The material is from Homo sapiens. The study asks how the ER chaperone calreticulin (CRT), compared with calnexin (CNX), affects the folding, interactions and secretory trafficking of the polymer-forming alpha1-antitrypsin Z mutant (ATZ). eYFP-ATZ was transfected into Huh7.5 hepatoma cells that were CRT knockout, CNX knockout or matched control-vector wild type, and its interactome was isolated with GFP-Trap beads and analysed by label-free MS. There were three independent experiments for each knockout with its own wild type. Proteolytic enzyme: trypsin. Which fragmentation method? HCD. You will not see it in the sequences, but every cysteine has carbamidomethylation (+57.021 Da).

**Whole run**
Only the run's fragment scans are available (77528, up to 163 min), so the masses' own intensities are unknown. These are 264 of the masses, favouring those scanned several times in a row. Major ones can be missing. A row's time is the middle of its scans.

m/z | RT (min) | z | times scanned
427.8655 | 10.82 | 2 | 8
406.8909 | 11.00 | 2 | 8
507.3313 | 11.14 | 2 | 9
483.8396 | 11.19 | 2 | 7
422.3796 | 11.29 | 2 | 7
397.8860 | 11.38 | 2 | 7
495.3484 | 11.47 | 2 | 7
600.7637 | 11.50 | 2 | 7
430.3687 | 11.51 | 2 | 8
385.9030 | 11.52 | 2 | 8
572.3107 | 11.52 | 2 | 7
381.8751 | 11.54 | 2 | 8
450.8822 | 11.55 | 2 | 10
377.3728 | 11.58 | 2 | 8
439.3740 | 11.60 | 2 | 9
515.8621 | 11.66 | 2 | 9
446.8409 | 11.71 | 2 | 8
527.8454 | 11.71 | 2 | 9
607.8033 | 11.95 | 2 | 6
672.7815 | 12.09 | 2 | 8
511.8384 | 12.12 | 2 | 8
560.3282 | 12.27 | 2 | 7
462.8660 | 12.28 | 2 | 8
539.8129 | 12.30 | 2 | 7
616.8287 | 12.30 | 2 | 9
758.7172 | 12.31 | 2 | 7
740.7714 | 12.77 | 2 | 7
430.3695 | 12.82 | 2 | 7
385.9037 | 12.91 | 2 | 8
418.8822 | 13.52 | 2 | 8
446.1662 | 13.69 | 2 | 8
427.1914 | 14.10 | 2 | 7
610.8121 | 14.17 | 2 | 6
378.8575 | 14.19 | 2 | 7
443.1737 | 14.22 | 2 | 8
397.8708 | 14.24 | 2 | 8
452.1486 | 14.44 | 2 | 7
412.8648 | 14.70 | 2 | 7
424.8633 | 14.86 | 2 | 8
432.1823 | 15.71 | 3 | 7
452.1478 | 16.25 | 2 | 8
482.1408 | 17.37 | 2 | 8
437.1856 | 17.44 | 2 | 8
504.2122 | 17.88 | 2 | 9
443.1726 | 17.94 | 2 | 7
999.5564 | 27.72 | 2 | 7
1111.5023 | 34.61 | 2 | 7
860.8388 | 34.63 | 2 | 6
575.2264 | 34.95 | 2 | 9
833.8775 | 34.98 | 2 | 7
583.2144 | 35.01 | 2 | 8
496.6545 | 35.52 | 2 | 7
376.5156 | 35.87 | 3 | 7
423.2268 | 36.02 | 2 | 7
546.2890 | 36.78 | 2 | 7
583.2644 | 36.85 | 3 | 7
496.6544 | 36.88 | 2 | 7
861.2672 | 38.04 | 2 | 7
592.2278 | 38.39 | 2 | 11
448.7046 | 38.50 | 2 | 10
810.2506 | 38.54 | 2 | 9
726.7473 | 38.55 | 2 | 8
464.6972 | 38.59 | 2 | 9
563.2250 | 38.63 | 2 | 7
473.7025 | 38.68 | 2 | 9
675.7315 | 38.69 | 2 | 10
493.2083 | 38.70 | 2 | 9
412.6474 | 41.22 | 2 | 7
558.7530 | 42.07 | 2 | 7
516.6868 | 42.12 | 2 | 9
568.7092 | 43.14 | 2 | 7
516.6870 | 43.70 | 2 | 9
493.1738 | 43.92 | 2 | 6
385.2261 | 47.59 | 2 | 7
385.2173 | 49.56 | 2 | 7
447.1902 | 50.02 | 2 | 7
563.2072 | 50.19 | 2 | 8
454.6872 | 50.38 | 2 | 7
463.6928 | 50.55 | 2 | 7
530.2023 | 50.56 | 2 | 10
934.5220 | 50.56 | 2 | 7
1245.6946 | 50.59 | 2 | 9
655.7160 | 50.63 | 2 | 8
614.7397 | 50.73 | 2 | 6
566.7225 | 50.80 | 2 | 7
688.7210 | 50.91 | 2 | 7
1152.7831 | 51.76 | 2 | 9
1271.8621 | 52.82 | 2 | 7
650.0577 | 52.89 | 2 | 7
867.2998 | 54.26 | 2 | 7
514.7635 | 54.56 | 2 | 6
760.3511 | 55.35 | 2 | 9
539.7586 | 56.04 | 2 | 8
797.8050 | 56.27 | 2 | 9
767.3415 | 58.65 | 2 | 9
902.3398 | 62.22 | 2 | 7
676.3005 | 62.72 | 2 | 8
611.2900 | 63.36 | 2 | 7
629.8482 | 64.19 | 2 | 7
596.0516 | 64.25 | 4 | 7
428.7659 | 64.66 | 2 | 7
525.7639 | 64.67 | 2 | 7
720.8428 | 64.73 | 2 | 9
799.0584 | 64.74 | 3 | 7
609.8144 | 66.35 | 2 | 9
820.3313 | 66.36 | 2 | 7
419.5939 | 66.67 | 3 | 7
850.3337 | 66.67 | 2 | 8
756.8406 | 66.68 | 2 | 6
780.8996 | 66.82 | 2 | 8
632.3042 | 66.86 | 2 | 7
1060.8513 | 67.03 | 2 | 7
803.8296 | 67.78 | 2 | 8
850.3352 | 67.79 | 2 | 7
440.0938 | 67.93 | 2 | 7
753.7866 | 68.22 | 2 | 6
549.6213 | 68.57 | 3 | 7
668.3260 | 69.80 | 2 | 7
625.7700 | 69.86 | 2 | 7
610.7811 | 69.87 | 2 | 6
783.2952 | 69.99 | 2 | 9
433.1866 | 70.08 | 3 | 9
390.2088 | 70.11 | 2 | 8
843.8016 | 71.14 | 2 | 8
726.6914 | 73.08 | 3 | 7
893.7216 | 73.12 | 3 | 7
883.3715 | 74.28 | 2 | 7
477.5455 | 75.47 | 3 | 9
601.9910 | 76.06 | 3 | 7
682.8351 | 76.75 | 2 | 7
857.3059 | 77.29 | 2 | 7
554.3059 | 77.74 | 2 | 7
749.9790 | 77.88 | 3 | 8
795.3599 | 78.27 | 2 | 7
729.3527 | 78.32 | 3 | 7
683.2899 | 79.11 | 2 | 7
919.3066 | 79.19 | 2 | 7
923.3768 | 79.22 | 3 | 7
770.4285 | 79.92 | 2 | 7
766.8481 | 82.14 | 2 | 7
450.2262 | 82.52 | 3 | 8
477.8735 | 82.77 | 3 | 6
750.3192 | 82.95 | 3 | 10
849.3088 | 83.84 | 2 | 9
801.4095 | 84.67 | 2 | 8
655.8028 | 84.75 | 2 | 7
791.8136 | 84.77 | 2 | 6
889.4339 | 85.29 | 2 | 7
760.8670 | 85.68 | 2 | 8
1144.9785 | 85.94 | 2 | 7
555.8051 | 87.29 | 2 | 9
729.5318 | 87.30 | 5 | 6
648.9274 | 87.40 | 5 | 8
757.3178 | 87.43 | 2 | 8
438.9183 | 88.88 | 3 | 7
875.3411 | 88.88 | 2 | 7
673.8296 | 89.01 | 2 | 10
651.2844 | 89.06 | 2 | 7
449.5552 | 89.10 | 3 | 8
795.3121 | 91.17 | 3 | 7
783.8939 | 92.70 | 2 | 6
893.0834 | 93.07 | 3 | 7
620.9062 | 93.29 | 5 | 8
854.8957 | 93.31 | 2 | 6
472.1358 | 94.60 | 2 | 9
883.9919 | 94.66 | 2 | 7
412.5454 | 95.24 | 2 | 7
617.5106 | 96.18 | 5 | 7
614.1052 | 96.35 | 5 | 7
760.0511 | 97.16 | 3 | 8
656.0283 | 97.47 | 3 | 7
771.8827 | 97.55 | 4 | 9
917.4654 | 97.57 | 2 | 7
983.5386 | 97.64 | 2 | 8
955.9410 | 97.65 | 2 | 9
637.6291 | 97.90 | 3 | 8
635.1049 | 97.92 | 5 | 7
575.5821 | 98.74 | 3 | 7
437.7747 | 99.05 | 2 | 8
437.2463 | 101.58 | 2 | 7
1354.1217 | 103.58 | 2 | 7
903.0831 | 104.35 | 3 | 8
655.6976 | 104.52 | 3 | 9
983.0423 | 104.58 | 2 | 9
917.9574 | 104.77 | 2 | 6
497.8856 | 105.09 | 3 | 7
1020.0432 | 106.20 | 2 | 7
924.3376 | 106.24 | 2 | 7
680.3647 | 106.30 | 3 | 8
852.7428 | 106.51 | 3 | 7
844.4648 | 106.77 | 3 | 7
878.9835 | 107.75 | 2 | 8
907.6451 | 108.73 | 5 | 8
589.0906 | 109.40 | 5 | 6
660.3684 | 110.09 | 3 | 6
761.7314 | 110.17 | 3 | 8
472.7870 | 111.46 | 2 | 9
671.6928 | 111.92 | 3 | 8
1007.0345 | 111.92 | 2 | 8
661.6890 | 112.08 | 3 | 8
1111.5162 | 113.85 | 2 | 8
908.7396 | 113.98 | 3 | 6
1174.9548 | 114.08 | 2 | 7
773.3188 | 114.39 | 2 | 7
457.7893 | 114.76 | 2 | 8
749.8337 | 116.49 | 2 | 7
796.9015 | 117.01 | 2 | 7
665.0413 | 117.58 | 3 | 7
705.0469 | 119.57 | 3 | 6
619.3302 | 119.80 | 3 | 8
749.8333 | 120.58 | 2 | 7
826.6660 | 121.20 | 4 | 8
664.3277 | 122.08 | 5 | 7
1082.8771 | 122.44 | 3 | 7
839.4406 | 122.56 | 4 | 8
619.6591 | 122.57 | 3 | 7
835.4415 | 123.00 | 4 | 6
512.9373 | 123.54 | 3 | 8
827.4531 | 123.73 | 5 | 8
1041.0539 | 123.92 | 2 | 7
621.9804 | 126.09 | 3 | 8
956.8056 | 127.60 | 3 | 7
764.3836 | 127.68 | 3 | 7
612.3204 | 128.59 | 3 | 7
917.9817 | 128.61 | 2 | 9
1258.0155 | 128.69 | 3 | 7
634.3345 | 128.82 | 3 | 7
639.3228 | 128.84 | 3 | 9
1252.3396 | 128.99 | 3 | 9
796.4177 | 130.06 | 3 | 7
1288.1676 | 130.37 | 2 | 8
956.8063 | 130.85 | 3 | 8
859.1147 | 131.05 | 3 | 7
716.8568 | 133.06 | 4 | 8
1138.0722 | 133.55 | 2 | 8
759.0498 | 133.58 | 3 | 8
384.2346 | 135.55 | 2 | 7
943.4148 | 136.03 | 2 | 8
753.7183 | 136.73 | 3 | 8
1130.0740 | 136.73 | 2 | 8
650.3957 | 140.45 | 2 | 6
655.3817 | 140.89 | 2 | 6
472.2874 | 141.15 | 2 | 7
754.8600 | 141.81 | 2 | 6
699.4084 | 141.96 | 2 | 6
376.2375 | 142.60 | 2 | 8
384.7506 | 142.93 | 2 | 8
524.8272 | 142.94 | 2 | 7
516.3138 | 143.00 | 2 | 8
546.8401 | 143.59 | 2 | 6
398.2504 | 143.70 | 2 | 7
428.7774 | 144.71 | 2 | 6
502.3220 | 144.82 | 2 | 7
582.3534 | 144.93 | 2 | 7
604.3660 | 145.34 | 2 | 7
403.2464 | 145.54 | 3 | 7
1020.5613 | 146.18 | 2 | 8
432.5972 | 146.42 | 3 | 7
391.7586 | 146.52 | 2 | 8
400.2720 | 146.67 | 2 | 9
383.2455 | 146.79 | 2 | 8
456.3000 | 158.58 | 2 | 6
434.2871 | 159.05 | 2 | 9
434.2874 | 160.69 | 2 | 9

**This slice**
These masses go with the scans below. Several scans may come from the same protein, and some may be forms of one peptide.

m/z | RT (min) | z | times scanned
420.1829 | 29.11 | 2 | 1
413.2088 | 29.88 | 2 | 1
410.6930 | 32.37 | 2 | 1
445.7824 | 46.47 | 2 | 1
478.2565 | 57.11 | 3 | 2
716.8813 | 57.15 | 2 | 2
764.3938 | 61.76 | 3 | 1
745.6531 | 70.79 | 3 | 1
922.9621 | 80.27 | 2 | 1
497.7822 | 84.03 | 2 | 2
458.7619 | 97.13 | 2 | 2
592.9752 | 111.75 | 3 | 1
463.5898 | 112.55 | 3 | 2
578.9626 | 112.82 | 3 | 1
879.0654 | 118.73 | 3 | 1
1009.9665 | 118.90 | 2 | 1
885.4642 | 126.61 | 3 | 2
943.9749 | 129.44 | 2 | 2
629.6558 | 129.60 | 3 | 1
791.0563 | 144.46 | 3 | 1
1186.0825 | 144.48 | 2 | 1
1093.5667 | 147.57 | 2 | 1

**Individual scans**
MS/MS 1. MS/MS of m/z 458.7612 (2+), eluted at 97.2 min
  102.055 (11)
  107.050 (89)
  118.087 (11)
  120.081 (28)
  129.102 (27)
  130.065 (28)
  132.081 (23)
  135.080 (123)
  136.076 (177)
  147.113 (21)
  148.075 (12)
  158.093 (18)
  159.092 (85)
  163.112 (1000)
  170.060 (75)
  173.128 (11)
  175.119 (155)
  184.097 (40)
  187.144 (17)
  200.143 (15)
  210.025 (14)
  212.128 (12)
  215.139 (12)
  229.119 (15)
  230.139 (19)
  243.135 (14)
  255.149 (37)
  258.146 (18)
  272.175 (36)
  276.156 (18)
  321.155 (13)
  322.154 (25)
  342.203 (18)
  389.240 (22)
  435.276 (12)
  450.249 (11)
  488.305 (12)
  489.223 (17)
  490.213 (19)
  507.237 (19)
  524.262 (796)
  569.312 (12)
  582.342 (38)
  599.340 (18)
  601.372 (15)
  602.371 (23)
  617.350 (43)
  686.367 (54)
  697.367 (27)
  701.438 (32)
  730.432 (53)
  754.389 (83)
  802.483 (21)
Ion assignments: 159.092 Imm-W; 730.432 y6; 617.350 y5; 272.175 a2; 129.102 y1-H2O; 389.240 y3; 147.113 y1; 599.340 y5-H2O; 276.156 y2; 258.146 y2-H2O; 488.305 y4; 102.055 Imm-E; 450.249 precursor-NH3²⁺
Leading candidate: WLEVLEK
How sure: probable
Source protein: Golgi-associated PDZ and coiled-coil motif-containing protein (GOPC, Q9HD26)

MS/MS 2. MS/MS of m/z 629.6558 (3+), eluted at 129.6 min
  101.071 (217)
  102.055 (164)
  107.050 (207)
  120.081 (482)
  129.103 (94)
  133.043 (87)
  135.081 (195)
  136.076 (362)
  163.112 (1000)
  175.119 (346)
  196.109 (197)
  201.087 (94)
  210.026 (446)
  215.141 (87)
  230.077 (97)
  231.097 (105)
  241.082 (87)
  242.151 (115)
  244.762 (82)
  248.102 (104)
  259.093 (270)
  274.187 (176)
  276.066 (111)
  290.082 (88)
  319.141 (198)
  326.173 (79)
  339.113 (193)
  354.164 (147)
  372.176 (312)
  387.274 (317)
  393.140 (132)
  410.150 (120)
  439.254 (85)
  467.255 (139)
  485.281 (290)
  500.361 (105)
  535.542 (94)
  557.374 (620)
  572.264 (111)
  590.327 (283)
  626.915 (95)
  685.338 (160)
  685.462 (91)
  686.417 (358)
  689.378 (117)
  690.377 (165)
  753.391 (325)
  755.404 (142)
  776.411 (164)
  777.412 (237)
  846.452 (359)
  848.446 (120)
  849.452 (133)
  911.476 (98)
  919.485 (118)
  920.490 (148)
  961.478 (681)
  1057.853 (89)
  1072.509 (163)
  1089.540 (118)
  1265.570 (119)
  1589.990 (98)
Ion assignments: 961.478 y8; 557.374 y5; 846.452 y7; 686.417 y6; 175.119 y1; 387.274 y3; 372.176 b3; 259.093 b2; 101.071 Imm-Q; 274.187 y2; 102.055 a1; 1072.509 y9-NH3; 685.338 b6; 354.164 b3-H2O; 467.255 b4-H2O; 1089.540 y9; 231.097 a2; 500.361 y4; 133.043 Imm-C(cam); 241.082 b2-H2O
Leading candidate: EELIAELQDCEGLIVR
How sure: confident
Source protein: D-3-phosphoglycerate dehydrogenase (PHGDH, O43175)

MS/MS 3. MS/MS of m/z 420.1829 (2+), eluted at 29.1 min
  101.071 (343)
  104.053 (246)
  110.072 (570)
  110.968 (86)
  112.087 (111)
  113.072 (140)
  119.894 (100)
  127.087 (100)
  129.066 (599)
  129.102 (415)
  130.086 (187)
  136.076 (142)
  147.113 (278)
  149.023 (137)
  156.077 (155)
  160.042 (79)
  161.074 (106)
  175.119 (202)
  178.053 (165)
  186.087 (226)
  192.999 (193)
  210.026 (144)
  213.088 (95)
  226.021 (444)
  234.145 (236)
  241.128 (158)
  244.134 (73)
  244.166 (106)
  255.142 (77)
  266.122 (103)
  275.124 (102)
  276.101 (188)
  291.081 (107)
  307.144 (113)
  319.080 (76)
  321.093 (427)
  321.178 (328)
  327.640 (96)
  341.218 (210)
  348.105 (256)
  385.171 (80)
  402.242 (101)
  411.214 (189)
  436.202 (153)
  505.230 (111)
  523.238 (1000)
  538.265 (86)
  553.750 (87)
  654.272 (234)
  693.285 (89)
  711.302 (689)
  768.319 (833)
Ion assignments: 523.238 y5; 768.319 y8; 711.302 y7; 129.066 b2; 129.102 y1-H2O; 101.071 a2; 321.178 y3; 147.113 y1; 104.053 Imm-M; 234.145 y2; 654.272 y6; 186.087 b3; 276.101 int GMS; 130.086 y1-NH3; 436.202 y4; 505.230 y5-H2O; 327.640 y6²⁺; 693.285 y7-H2O
Leading candidate: AGGMSDSSK
How sure: confident
Source protein: Golgi-specific brefeldin A-resistance guanine nucleotide exchange factor 1 (GBF1, Q92538)

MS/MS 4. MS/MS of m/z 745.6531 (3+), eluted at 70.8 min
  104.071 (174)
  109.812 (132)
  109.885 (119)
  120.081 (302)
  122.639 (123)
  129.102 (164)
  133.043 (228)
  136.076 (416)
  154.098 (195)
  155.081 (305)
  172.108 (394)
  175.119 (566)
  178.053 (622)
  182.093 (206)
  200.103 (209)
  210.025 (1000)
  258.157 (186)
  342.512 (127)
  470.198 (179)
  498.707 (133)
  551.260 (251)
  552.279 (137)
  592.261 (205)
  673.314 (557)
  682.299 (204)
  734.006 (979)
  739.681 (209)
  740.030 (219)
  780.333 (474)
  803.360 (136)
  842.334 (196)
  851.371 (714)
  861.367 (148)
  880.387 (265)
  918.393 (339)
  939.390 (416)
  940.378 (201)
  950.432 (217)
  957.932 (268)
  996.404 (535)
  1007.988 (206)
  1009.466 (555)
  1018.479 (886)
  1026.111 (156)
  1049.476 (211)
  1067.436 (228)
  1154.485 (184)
Ion assignments: 175.119 y1; 996.404 y9; 136.076 Imm-Y; 939.390 y8; 918.393 b8; 551.260 y5; 133.043 Imm-C(cam); 1067.436 y10; 682.299 y6; 842.334 y7; 1154.485 y11; 470.198 y8²⁺; 861.367 b7; 498.707 y9²⁺
Leading candidate: KEDSCQLGYSAGPCMGMTSR
How sure: probable
Source protein: Protein AMBP (AMBP, P02760)

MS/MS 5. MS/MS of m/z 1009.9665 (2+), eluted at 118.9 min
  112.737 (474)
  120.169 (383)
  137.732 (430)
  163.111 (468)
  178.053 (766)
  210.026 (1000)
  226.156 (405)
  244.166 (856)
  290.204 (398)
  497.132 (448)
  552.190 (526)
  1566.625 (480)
Ion assignments: 244.166 y2; 226.156 b2
Leading candidate: KPVM[+15.9949]VIGTCTCHTNCPK
How sure: possible
Source protein: CCN family member 3 (CCN3, P48745), if the peptide is right

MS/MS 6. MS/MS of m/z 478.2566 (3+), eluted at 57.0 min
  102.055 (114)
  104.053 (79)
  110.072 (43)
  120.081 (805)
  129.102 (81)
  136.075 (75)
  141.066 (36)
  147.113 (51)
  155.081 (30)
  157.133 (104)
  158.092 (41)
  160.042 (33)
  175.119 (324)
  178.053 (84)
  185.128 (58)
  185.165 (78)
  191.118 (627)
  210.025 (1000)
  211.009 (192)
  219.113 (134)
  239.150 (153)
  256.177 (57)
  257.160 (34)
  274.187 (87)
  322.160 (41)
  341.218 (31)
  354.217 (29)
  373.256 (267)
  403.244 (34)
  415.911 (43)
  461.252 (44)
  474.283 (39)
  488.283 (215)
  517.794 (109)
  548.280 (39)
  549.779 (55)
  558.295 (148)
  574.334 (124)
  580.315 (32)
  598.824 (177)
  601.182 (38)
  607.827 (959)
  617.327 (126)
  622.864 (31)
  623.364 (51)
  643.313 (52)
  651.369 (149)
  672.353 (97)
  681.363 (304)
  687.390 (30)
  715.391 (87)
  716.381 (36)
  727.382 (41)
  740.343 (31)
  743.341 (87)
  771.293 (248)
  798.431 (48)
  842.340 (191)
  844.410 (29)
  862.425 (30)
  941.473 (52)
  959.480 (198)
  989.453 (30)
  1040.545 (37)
Ion assignments: 607.827 y11²⁺; 120.081 Imm-F; 191.118 a2; 175.119 y1; 681.363 y12²⁺; 373.256 y3; 488.283 y4; 959.480 y9; 598.824 y11-H2O²⁺; 558.295 y10²⁺; 219.113 b2; 617.327 y5; 102.055 Imm-E; 672.353 y12-H2O²⁺; 274.187 y2; 715.391 b7; 256.177 y2-H2O; 549.779 y10-NH3²⁺; 941.473 y9-H2O; 798.431 b8-H2O; 158.092 y1-NH3; 474.283 b4; 403.244 int FVR; 257.160 y2-NH3; 862.425 y8; 687.390 a7; 844.410 y8-H2O
Leading candidate: AFVRPSGTEDVVR
How sure: confident
Source protein: Phosphoacetylglucosamine mutase (PGM3, O95394)

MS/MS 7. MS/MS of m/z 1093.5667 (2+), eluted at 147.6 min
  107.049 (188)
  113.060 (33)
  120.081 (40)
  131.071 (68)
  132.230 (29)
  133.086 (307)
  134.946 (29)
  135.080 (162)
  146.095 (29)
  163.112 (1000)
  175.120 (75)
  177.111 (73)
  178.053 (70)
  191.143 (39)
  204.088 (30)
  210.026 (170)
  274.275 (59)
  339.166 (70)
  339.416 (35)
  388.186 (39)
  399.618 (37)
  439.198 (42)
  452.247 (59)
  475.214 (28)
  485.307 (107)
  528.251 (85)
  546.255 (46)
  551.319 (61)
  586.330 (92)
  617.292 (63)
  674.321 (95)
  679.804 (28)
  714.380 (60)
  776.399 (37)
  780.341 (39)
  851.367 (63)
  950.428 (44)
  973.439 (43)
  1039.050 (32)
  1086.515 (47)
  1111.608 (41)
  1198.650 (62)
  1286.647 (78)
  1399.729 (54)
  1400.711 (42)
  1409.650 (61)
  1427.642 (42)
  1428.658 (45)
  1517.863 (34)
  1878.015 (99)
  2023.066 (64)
Ion assignments: 485.307 y4; 674.321 b7; 528.251 b5-H2O; 1286.647 y11; 617.292 b6; 1399.729 y12; 1086.515 y9; 546.255 b5; 973.439 y8; 388.186 b3; 776.399 y14-H2O²⁺; 475.214 b4
Leading candidate: [+42.0106]-MITSAAGIISLLDEDEPQLK
How sure: confident
Source protein: 26S proteasome non-ATPase regulatory subunit 1 (PSMD1, Q99460)

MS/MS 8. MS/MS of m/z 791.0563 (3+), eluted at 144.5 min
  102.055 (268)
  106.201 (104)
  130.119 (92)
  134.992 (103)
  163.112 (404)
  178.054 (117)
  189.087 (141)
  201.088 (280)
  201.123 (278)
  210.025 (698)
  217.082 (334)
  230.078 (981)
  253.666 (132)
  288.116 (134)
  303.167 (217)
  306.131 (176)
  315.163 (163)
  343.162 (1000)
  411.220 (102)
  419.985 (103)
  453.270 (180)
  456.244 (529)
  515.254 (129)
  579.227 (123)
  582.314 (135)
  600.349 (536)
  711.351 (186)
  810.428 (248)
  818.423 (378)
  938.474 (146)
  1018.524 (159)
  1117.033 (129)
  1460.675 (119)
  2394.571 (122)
Ion assignments: 343.162 b3; 230.078 b2; 456.244 b4; 201.088 y2-H2O; 102.055 Imm-E; 453.270 int PILE; 306.131 y3; 582.314 int PILEE; 288.116 y3-H2O; 579.227 y6
Leading candidate: DNLIVPILEEEVQNSVSGESEA
How sure: possible
Source protein: MOB-like protein phocein (MOB4, Q9Y3A3), if the peptide is right

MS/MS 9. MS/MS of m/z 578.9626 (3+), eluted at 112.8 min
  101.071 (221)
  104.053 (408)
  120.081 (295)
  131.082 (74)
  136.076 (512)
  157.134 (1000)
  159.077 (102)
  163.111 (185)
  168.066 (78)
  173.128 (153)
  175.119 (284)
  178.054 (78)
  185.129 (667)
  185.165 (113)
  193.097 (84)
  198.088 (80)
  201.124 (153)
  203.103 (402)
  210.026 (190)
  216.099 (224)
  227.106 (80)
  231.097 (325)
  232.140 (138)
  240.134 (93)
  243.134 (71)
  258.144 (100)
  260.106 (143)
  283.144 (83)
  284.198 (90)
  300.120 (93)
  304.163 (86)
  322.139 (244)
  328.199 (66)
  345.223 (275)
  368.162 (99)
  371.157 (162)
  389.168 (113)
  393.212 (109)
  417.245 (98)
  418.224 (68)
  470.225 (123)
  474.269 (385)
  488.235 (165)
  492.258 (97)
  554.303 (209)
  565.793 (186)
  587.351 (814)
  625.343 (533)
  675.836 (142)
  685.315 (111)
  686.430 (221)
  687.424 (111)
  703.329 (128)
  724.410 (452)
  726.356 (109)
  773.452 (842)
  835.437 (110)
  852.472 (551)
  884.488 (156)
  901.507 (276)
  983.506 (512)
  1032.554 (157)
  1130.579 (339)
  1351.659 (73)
Ion assignments: 773.452 y7; 587.351 y5; 104.053 Imm-M; 203.103 a2; 474.269 y4; 231.097 b2; 175.119 y1; 901.507 y8; 345.223 y3; 101.071 Imm-Q; 686.430 y6; 488.235 b5; 371.157 b4-H2O; 1032.554 y9; 884.488 y8-NH3; 232.140 y2; 703.329 b7; 470.225 b5-H2O; 389.168 b4; 685.315 b7-H2O; 258.144 int SAV; 240.134 int SAV-H2O; 300.120 b3-H2O; 328.199 y3-NH3
Leading candidate: TESAVSQMQSVIELGR
How sure: confident
Source protein: Isoleucine--tRNA ligase, cytoplasmic (IARS1, P41252)
Further peaks fit a co-eluting peptide: ALVTGYFMQVAHLER, charge 3, m/z 578.97; its peaks: 185.129 b2; 284.198 b3; 304.163 y2; 417.245 y3; 554.303 y4; 625.343 y5; 724.410 y6; 852.472 y7; 983.506 y8; 1130.579 y9

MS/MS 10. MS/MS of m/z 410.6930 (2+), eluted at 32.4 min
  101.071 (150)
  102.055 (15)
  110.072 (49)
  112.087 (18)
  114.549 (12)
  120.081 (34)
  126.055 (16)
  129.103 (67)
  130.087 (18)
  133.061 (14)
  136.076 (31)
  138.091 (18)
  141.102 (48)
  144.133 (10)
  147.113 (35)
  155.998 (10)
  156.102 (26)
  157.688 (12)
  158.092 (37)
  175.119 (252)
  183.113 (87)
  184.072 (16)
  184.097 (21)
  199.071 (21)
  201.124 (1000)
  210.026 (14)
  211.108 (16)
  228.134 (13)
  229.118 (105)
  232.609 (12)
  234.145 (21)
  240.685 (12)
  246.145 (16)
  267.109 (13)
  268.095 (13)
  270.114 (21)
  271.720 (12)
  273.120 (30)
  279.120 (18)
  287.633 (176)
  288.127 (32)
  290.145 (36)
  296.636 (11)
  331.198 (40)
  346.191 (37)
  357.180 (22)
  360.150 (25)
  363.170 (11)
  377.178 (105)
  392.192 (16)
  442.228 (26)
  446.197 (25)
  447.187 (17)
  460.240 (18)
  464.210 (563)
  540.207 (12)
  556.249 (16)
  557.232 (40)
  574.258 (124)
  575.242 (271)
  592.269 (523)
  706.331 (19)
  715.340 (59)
Ion assignments: 201.124 a2; 464.210 y4; 592.269 y5; 575.242 y5-NH3; 175.119 y1; 287.633 y5-H2O²⁺; 101.071 Imm-Q; 574.258 y5-H2O; 229.118 b2; 377.178 y3; 158.092 y1-NH3; 290.145 y2; 288.127 y5-NH3²⁺; 273.120 y2-NH3; 360.150 y3-NH3; 446.197 y4-H2O; 357.180 b3; 112.087 Imm-R-NH3; 447.187 y4-NH3; 211.108 b2-H2O; 232.609 y4²⁺; 296.636 y5²⁺
Leading candidate: DLQSSDR
How sure: confident
Source protein: Glucose-6-phosphate 1-dehydrogenase (G6PD, P11413)

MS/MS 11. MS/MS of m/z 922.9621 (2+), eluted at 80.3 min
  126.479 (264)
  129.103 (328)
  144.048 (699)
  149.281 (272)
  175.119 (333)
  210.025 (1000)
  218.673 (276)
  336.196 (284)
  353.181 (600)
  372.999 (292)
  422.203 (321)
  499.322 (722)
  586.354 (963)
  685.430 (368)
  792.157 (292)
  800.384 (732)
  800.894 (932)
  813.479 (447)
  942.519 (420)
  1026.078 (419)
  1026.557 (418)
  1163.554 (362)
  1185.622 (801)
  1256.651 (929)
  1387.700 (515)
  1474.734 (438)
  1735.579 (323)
Ion assignments: 586.354 y6; 1256.651 y12; 1185.622 y11; 499.322 y5; 353.181 b3-H2O; 1387.700 y13; 813.479 y8; 1474.734 y14; 942.519 y9; 685.430 y7; 129.103 y1-H2O
Leading candidate: ELQSMADQEQVSPAAIK
How sure: probable
Source protein: Pyrroline-5-carboxylate reductase 1, mitochondrial (PYCR1, P32322)

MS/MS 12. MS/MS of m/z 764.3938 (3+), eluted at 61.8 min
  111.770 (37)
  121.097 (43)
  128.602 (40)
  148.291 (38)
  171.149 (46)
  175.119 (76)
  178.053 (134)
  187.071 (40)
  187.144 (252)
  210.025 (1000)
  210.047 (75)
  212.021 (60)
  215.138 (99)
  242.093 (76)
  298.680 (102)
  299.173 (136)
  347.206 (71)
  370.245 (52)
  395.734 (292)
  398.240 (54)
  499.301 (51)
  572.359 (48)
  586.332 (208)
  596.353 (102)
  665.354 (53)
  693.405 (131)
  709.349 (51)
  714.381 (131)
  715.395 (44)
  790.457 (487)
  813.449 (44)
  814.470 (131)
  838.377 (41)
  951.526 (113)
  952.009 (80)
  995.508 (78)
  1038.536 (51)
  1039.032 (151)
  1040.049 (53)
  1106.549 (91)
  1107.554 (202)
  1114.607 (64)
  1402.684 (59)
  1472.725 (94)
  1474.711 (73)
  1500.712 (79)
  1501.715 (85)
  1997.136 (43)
Ion assignments: 790.457 y8; 395.734 y8²⁺; 187.144 a2; 693.405 y7; 596.353 y6; 298.680 y6²⁺; 215.138 b2; 1501.715 b15; 995.508 y20²⁺; 175.119 y1; 347.206 y7²⁺; 499.301 y5
Leading candidate: TLSSPSN[+0.9840]RPSGETSVPPPPAVGR
How sure: likely
Source protein: Ataxin-2-like protein (ATXN2L, Q8WWM7), if the peptide is right

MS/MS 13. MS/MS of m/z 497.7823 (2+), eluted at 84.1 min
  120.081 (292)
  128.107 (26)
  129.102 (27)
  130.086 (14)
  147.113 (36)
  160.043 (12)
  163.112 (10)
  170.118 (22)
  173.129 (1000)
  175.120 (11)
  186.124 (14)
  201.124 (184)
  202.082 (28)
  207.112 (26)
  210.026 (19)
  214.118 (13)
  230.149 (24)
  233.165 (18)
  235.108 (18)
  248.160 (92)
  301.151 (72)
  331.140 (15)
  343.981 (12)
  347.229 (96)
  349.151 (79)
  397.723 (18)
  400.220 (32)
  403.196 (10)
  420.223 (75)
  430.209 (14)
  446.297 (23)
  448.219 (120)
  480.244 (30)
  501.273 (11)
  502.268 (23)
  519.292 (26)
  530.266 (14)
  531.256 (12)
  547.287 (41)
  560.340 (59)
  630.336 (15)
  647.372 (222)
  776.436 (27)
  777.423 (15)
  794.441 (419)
Ion assignments: 173.129 a2; 794.441 y7; 120.081 Imm-F; 647.372 y6; 201.124 b2; 448.219 int FSNV; 347.229 y3; 248.160 y2; 349.151 int FSN; 301.151 int SNV; 560.340 y5; 147.113 y1; 400.220 int SNVV; 202.082 int SN; 776.436 y7-H2O; 129.102 y1-H2O; 207.112 int FS-CO; 230.149 y2-H2O; 446.297 y4; 397.723 y7²⁺; 235.108 int FS; 331.140 int FSN-H2O; 186.124 int NV-CO; 130.086 y1-NH3; 214.118 int NV; 531.256 b5-H2O
Leading candidate: SLFSNVVTK
How sure: confident
Source protein: Bifunctional purine biosynthesis protein ATIC (ATIC, P31939)

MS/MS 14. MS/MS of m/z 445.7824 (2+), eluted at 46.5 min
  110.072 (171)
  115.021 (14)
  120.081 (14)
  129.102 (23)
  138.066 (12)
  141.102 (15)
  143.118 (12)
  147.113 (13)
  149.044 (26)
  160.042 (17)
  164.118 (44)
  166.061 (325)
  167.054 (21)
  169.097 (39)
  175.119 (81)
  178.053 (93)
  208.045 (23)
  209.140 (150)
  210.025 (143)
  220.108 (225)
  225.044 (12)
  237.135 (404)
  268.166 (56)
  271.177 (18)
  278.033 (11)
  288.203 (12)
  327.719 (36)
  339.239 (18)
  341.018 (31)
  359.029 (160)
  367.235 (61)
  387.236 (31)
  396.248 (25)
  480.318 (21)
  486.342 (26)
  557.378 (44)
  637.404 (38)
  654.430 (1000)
Ion assignments: 654.430 y6; 237.135 b2; 110.072 Imm-H; 209.140 a2; 175.119 y1; 367.235 int PAVV; 268.166 int PAV; 557.378 y5; 169.097 int PA; 637.404 y6-NH3; 327.719 y6²⁺; 486.342 y4; 396.248 y7²⁺; 480.318 int PAVVI; 271.177 y2-NH3; 141.102 int PA-CO; 288.203 y2
Leading candidate: VHPAVVIR
How sure: confident
Source protein: Large ribosomal subunit protein uL14 (RPL23, P62829)

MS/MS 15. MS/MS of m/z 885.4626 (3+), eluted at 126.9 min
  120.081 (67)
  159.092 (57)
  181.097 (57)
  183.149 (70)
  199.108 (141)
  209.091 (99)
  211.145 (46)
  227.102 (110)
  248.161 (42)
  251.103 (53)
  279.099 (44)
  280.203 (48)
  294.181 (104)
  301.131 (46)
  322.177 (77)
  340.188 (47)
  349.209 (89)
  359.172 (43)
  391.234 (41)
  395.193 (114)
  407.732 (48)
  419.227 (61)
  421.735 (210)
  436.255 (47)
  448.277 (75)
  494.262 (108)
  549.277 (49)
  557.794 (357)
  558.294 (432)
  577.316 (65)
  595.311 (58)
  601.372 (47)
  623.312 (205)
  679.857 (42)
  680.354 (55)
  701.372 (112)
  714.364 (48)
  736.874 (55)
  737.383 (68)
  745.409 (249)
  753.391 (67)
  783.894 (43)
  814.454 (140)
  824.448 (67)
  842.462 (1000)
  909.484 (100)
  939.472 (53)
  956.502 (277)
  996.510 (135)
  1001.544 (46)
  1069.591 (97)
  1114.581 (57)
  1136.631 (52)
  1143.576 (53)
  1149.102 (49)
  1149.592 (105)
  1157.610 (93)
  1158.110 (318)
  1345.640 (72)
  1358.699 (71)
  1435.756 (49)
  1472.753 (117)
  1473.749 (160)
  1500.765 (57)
Ion assignments: 842.462 y8; 1158.110 y20²⁺ 13C; 956.502 y9; 745.409 y7; 421.735 y8²⁺; 199.108 a2; 395.193 int PPAE; 701.372 int PPIQQH; 227.102 b2; 494.262 int PPAEV; 209.091 b2-H2O; 1069.591 y10; 1157.610 y20²⁺; 349.209 y3; 322.177 b3-H2O; 448.277 y4; 183.149 int PL-CO; 824.448 y8-H2O; 577.316 y5; 419.227 b4-H2O; 595.311 int PPAEVT; 159.092 Imm-W; 1500.765 y13; 939.472 y9-NH3; 1149.102 y20-NH3²⁺; 1435.756 b12-H2O; 340.188 b3; 436.255 int PPIQ; 211.145 int PL; 301.131 int WN; 359.172 int NML; 783.894 b13-H2O²⁺; 248.161 y2
Leading candidate: EPLPPIQQHIWNMLNPPAEVTTK selected as M+1
How sure: likely
Other candidates: EPLPPIQQHIWN[+0.9840]MLNPPAEVTTK, unlikely
Source protein: X-ray repair cross-complementing protein 5 (XRCC5, P13010), if the peptide is right

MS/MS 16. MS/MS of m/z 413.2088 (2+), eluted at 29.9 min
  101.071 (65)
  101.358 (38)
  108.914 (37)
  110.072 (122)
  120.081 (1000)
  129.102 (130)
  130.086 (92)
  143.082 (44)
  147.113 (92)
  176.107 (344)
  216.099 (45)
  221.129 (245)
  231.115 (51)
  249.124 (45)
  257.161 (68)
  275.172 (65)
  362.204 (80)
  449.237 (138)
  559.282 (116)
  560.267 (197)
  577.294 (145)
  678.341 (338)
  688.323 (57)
Ion assignments: 120.081 Imm-F; 678.341 y6; 221.129 a2; 560.267 y5-NH3; 577.294 y5; 449.237 y4; 129.102 y1-H2O; 559.282 y5-H2O; 130.086 y1-NH3; 147.113 y1; 362.204 y3; 257.161 y2-H2O; 101.071 Imm-Q; 275.172 y2; 231.115 b2-H2O; 216.099 int QS; 249.124 b2
Leading candidate: FTQSSQK
How sure: confident
Source protein: Golgi-specific brefeldin A-resistance guanine nucleotide exchange factor 1 (GBF1, Q92538)

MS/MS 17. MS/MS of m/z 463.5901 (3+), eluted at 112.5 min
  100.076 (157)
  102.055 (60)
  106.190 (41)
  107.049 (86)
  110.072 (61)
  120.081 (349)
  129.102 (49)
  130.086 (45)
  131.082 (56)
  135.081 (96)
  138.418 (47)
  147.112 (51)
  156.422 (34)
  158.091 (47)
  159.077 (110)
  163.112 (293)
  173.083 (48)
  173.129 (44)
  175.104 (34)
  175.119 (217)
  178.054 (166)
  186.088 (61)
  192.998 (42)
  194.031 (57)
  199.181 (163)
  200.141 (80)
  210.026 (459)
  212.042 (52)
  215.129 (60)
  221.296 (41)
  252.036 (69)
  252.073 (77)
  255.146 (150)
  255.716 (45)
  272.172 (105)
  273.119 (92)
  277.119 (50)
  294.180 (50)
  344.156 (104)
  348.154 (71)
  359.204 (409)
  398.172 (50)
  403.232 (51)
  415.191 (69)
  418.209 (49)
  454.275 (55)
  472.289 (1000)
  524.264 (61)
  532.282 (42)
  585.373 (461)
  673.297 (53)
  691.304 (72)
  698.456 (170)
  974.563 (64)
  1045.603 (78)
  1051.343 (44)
Ion assignments: 472.289 y4; 585.373 y5; 359.204 y3; 120.081 Imm-F; 175.119 y1; 698.456 y6; 255.146 y2-NH3; 159.077 b2; 272.172 y2; 344.156 b4; 273.119 int SGQ; 1045.603 y9; 691.304 b7; 348.154 int AFE; 415.191 b5; 974.563 y8; 186.088 int GQ; 102.055 Imm-E; 131.082 a2; 454.275 y4-H2O; 673.297 b7-H2O; 277.119 int FE; 158.091 y1-NH3
Leading candidate: ASGQAFELILSPR
How sure: confident
Source protein: Stathmin (STMN1, P16949)

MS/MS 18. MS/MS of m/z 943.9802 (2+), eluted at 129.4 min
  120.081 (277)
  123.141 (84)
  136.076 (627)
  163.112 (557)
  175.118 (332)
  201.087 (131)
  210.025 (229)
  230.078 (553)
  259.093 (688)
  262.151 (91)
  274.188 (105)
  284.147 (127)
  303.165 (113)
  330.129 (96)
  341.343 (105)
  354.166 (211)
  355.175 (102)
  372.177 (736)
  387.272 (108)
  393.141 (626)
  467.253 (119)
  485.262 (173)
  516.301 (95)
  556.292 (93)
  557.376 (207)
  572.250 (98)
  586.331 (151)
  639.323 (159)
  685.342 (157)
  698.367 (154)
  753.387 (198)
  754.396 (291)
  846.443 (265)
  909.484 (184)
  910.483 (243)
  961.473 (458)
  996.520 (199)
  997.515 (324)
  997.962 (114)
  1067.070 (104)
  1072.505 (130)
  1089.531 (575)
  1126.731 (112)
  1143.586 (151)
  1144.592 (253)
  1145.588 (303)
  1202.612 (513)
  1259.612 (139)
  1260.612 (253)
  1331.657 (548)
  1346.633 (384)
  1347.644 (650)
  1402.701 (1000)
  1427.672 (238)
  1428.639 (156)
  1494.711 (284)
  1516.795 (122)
The same neutral mass as scan 2, in a different charge state and at about the same time. Recurring here: that scan's b6, y1, y2, y3, y5, y7, y8 and y9.
Ion assignments: 1402.701 y12; 372.177 b3; 259.093 b2; 1089.531 y9; 1331.657 y11; 1202.612 y10; 961.473 y8; 175.118 y1; 846.443 y7; 354.166 b3-H2O; 557.376 y5; 485.262 b4; 685.342 b6; 201.087 int AE; 1072.505 y9-NH3; 467.253 b4-H2O; 387.272 y3; 274.188 y2; 556.292 b5
Leading candidate: EELIAELQDCEGLIVR
How sure: confident
Source protein: D-3-phosphoglycerate dehydrogenase (PHGDH, O43175)

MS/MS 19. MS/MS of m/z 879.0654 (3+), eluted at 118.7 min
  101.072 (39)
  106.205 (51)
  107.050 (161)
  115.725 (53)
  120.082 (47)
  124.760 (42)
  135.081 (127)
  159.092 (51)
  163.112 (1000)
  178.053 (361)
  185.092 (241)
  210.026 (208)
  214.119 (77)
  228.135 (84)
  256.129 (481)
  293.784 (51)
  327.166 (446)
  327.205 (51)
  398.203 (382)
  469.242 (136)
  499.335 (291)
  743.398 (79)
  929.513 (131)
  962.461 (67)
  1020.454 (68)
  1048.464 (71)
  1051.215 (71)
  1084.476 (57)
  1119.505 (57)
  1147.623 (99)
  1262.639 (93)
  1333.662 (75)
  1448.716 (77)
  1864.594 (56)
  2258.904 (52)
Ion assignments: 256.129 b3; 327.166 b4; 398.203 b5; 499.335 y4; 185.092 b2; 469.242 b6; 929.513 y8; 1147.623 y10; 1262.639 y11; 228.135 a3; 743.398 y6; 1448.716 y13; 214.119 int AAA; 1333.662 y12; 1048.464 y19²⁺; 1119.505 y21²⁺; 159.092 Imm-W; 120.082 Imm-F
Leading candidate: [+42.0106]-AAAAAAAGDSDSWDADAFSVEDPVRK
How sure: confident
Source protein: Eukaryotic translation initiation factor 3 subunit J (EIF3J, O75822)

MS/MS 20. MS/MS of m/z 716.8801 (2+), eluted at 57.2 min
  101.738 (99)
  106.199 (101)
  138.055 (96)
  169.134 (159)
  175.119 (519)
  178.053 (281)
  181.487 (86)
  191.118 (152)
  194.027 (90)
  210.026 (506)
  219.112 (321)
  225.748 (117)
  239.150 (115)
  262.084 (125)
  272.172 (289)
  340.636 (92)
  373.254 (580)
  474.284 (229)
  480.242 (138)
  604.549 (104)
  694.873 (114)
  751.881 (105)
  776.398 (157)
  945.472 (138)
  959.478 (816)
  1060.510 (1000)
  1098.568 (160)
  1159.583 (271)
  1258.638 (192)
Same neutral mass as scan 6, in a different charge state and at about the same time. Shared peaks include scan 6's b2, b4, y1, y3 and y9.
Ion assignments: 1060.510 b10; 959.478 y9; 373.254 y3; 175.119 y1; 219.112 b2; 1159.583 b11; 474.284 b4; 1258.638 b12; 1098.568 y10-NH3; 191.118 a2; 480.242 y9²⁺; 945.472 b9
Leading candidate: AFVRPSGTEDVVR
How sure: confident
Source protein: Phosphoacetylglucosamine mutase (PGM3, O95394)

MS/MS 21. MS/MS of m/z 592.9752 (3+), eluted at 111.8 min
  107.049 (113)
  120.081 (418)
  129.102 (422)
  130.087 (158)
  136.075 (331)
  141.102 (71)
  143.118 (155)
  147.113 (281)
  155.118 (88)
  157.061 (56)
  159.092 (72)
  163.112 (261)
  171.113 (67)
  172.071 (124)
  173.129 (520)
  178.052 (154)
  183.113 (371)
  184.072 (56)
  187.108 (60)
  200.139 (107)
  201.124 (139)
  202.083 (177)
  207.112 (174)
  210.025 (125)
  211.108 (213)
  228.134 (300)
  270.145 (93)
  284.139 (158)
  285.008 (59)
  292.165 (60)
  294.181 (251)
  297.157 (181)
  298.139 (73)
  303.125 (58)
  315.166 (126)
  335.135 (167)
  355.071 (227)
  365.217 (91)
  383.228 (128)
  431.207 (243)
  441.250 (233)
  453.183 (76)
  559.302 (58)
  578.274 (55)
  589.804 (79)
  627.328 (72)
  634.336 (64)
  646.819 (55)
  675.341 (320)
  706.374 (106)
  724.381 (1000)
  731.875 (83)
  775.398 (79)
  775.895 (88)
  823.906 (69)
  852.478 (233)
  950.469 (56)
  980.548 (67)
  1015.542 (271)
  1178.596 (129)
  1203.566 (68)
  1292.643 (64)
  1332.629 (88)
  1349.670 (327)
Ion assignments: 724.381 y5; 173.129 int SI-CO; 129.102 y1-H2O; 120.081 Imm-F; 183.113 int SI-H2O; 136.075 Imm-Y; 1349.670 y10; 675.341 y10²⁺; 228.134 b2; 147.113 y1; 1015.542 y7; 294.181 y2; 431.207 int PWF; 441.250 y3; 852.478 y6; 211.108 b2-NH3; 297.157 b3-H2O; 202.083 int NS; 335.135 int GNY; 284.139 int PW; 130.087 y1-NH3; 143.118 int IG-CO; 201.124 int SI; 1178.596 y8; 315.166 b3; 172.071 int GN; 200.139 a2; 775.895 y12²⁺ 13C; 1332.629 y10-NH3; 731.875 y11²⁺; 589.804 y8²⁺; 775.398 y12²⁺; 298.139 b3-NH3; 159.092 Imm-W; 627.328 y4; 823.906 y13-NH3²⁺; 171.113 int IG; 1292.643 y9; 292.165 int YK; 559.302 int KPWF; 184.072 int NS-H2O; 646.819 y9²⁺; 578.274 int PWFF
Leading candidate: LNSIGNYYKPWFFK
How sure: confident
Source protein: Delta(24)-sterol reductase (DHCR24, Q15392)

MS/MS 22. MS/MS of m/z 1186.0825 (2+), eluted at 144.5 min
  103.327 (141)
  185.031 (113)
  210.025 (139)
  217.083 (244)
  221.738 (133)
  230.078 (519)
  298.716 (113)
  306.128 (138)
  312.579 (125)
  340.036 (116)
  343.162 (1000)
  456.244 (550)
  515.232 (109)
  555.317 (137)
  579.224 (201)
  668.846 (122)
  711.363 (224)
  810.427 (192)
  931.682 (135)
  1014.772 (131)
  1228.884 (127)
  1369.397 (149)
Ion assignments: 343.162 b3; 456.244 b4; 230.078 b2; 217.083 int ES; 579.224 y6; 306.128 y3; 555.317 b5
Leading candidate: DNLIVPILEEEVQNSVSGESEA
How sure: probable
Source protein: MOB-like protein phocein (MOB4, Q9Y3A3)

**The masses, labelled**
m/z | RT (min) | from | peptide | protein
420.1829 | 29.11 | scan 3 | AGGMSDSSK | GBF1
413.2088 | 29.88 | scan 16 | FTQSSQK | GBF1
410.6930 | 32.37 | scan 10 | DLQSSDR | G6PD
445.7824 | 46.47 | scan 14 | VHPAVVIR | RPL23
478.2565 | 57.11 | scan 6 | AFVRPSGTEDVVR | PGM3
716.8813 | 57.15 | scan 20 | AFVRPSGTEDVVR | PGM3
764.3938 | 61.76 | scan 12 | TLSSPSN[+0.9840]RPSGETSVPPPPAVGR (uncertain) | ATXN2L, if the peptide is right
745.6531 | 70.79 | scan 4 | KEDSCQLGYSAGPCMGMTSR | AMBP
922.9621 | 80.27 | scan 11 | ELQSMADQEQVSPAAIK | PYCR1
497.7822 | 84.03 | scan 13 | SLFSNVVTK | ATIC
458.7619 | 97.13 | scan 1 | WLEVLEK | GOPC
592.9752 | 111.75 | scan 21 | LNSIGNYYKPWFFK | DHCR24
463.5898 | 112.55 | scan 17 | ASGQAFELILSPR | STMN1
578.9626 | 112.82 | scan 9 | TESAVSQMQSVIELGR | IARS1
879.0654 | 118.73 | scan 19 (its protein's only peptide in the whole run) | [+42.0106]-AAAAAAAGDSDSWDADAFSVEDPVRK | EIF3J (rests on one peptide)
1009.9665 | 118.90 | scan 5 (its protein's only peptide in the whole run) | KPVM[+15.9949]VIGTCTCHTNCPK (uncertain) | CCN3, if the peptide is right (rests on one peptide)
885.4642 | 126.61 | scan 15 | EPLPPIQQHIWNMLNPPAEVTTK selected as M+1 (uncertain) | XRCC5, if the peptide is right
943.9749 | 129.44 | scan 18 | EELIAELQDCEGLIVR | PHGDH
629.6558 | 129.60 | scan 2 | EELIAELQDCEGLIVR | PHGDH
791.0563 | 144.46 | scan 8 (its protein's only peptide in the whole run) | DNLIVPILEEEVQNSVSGESEA (uncertain) | MOB4, if the peptide is right (rests on one peptide)
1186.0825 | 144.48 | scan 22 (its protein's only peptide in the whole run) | DNLIVPILEEEVQNSVSGESEA | MOB4 (rests on one peptide)
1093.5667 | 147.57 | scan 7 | [+42.0106]-MITSAAGIISLLDEDEPQLK | PSMD1

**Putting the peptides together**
- Scans 3 and 16: 2 peptides of Golgi-specific brefeldin A-resistance guanine nucleotide exchange factor 1 (GBF1, Q92538). These scans cover residues 218-226 and 386-392 of its 1860 residues.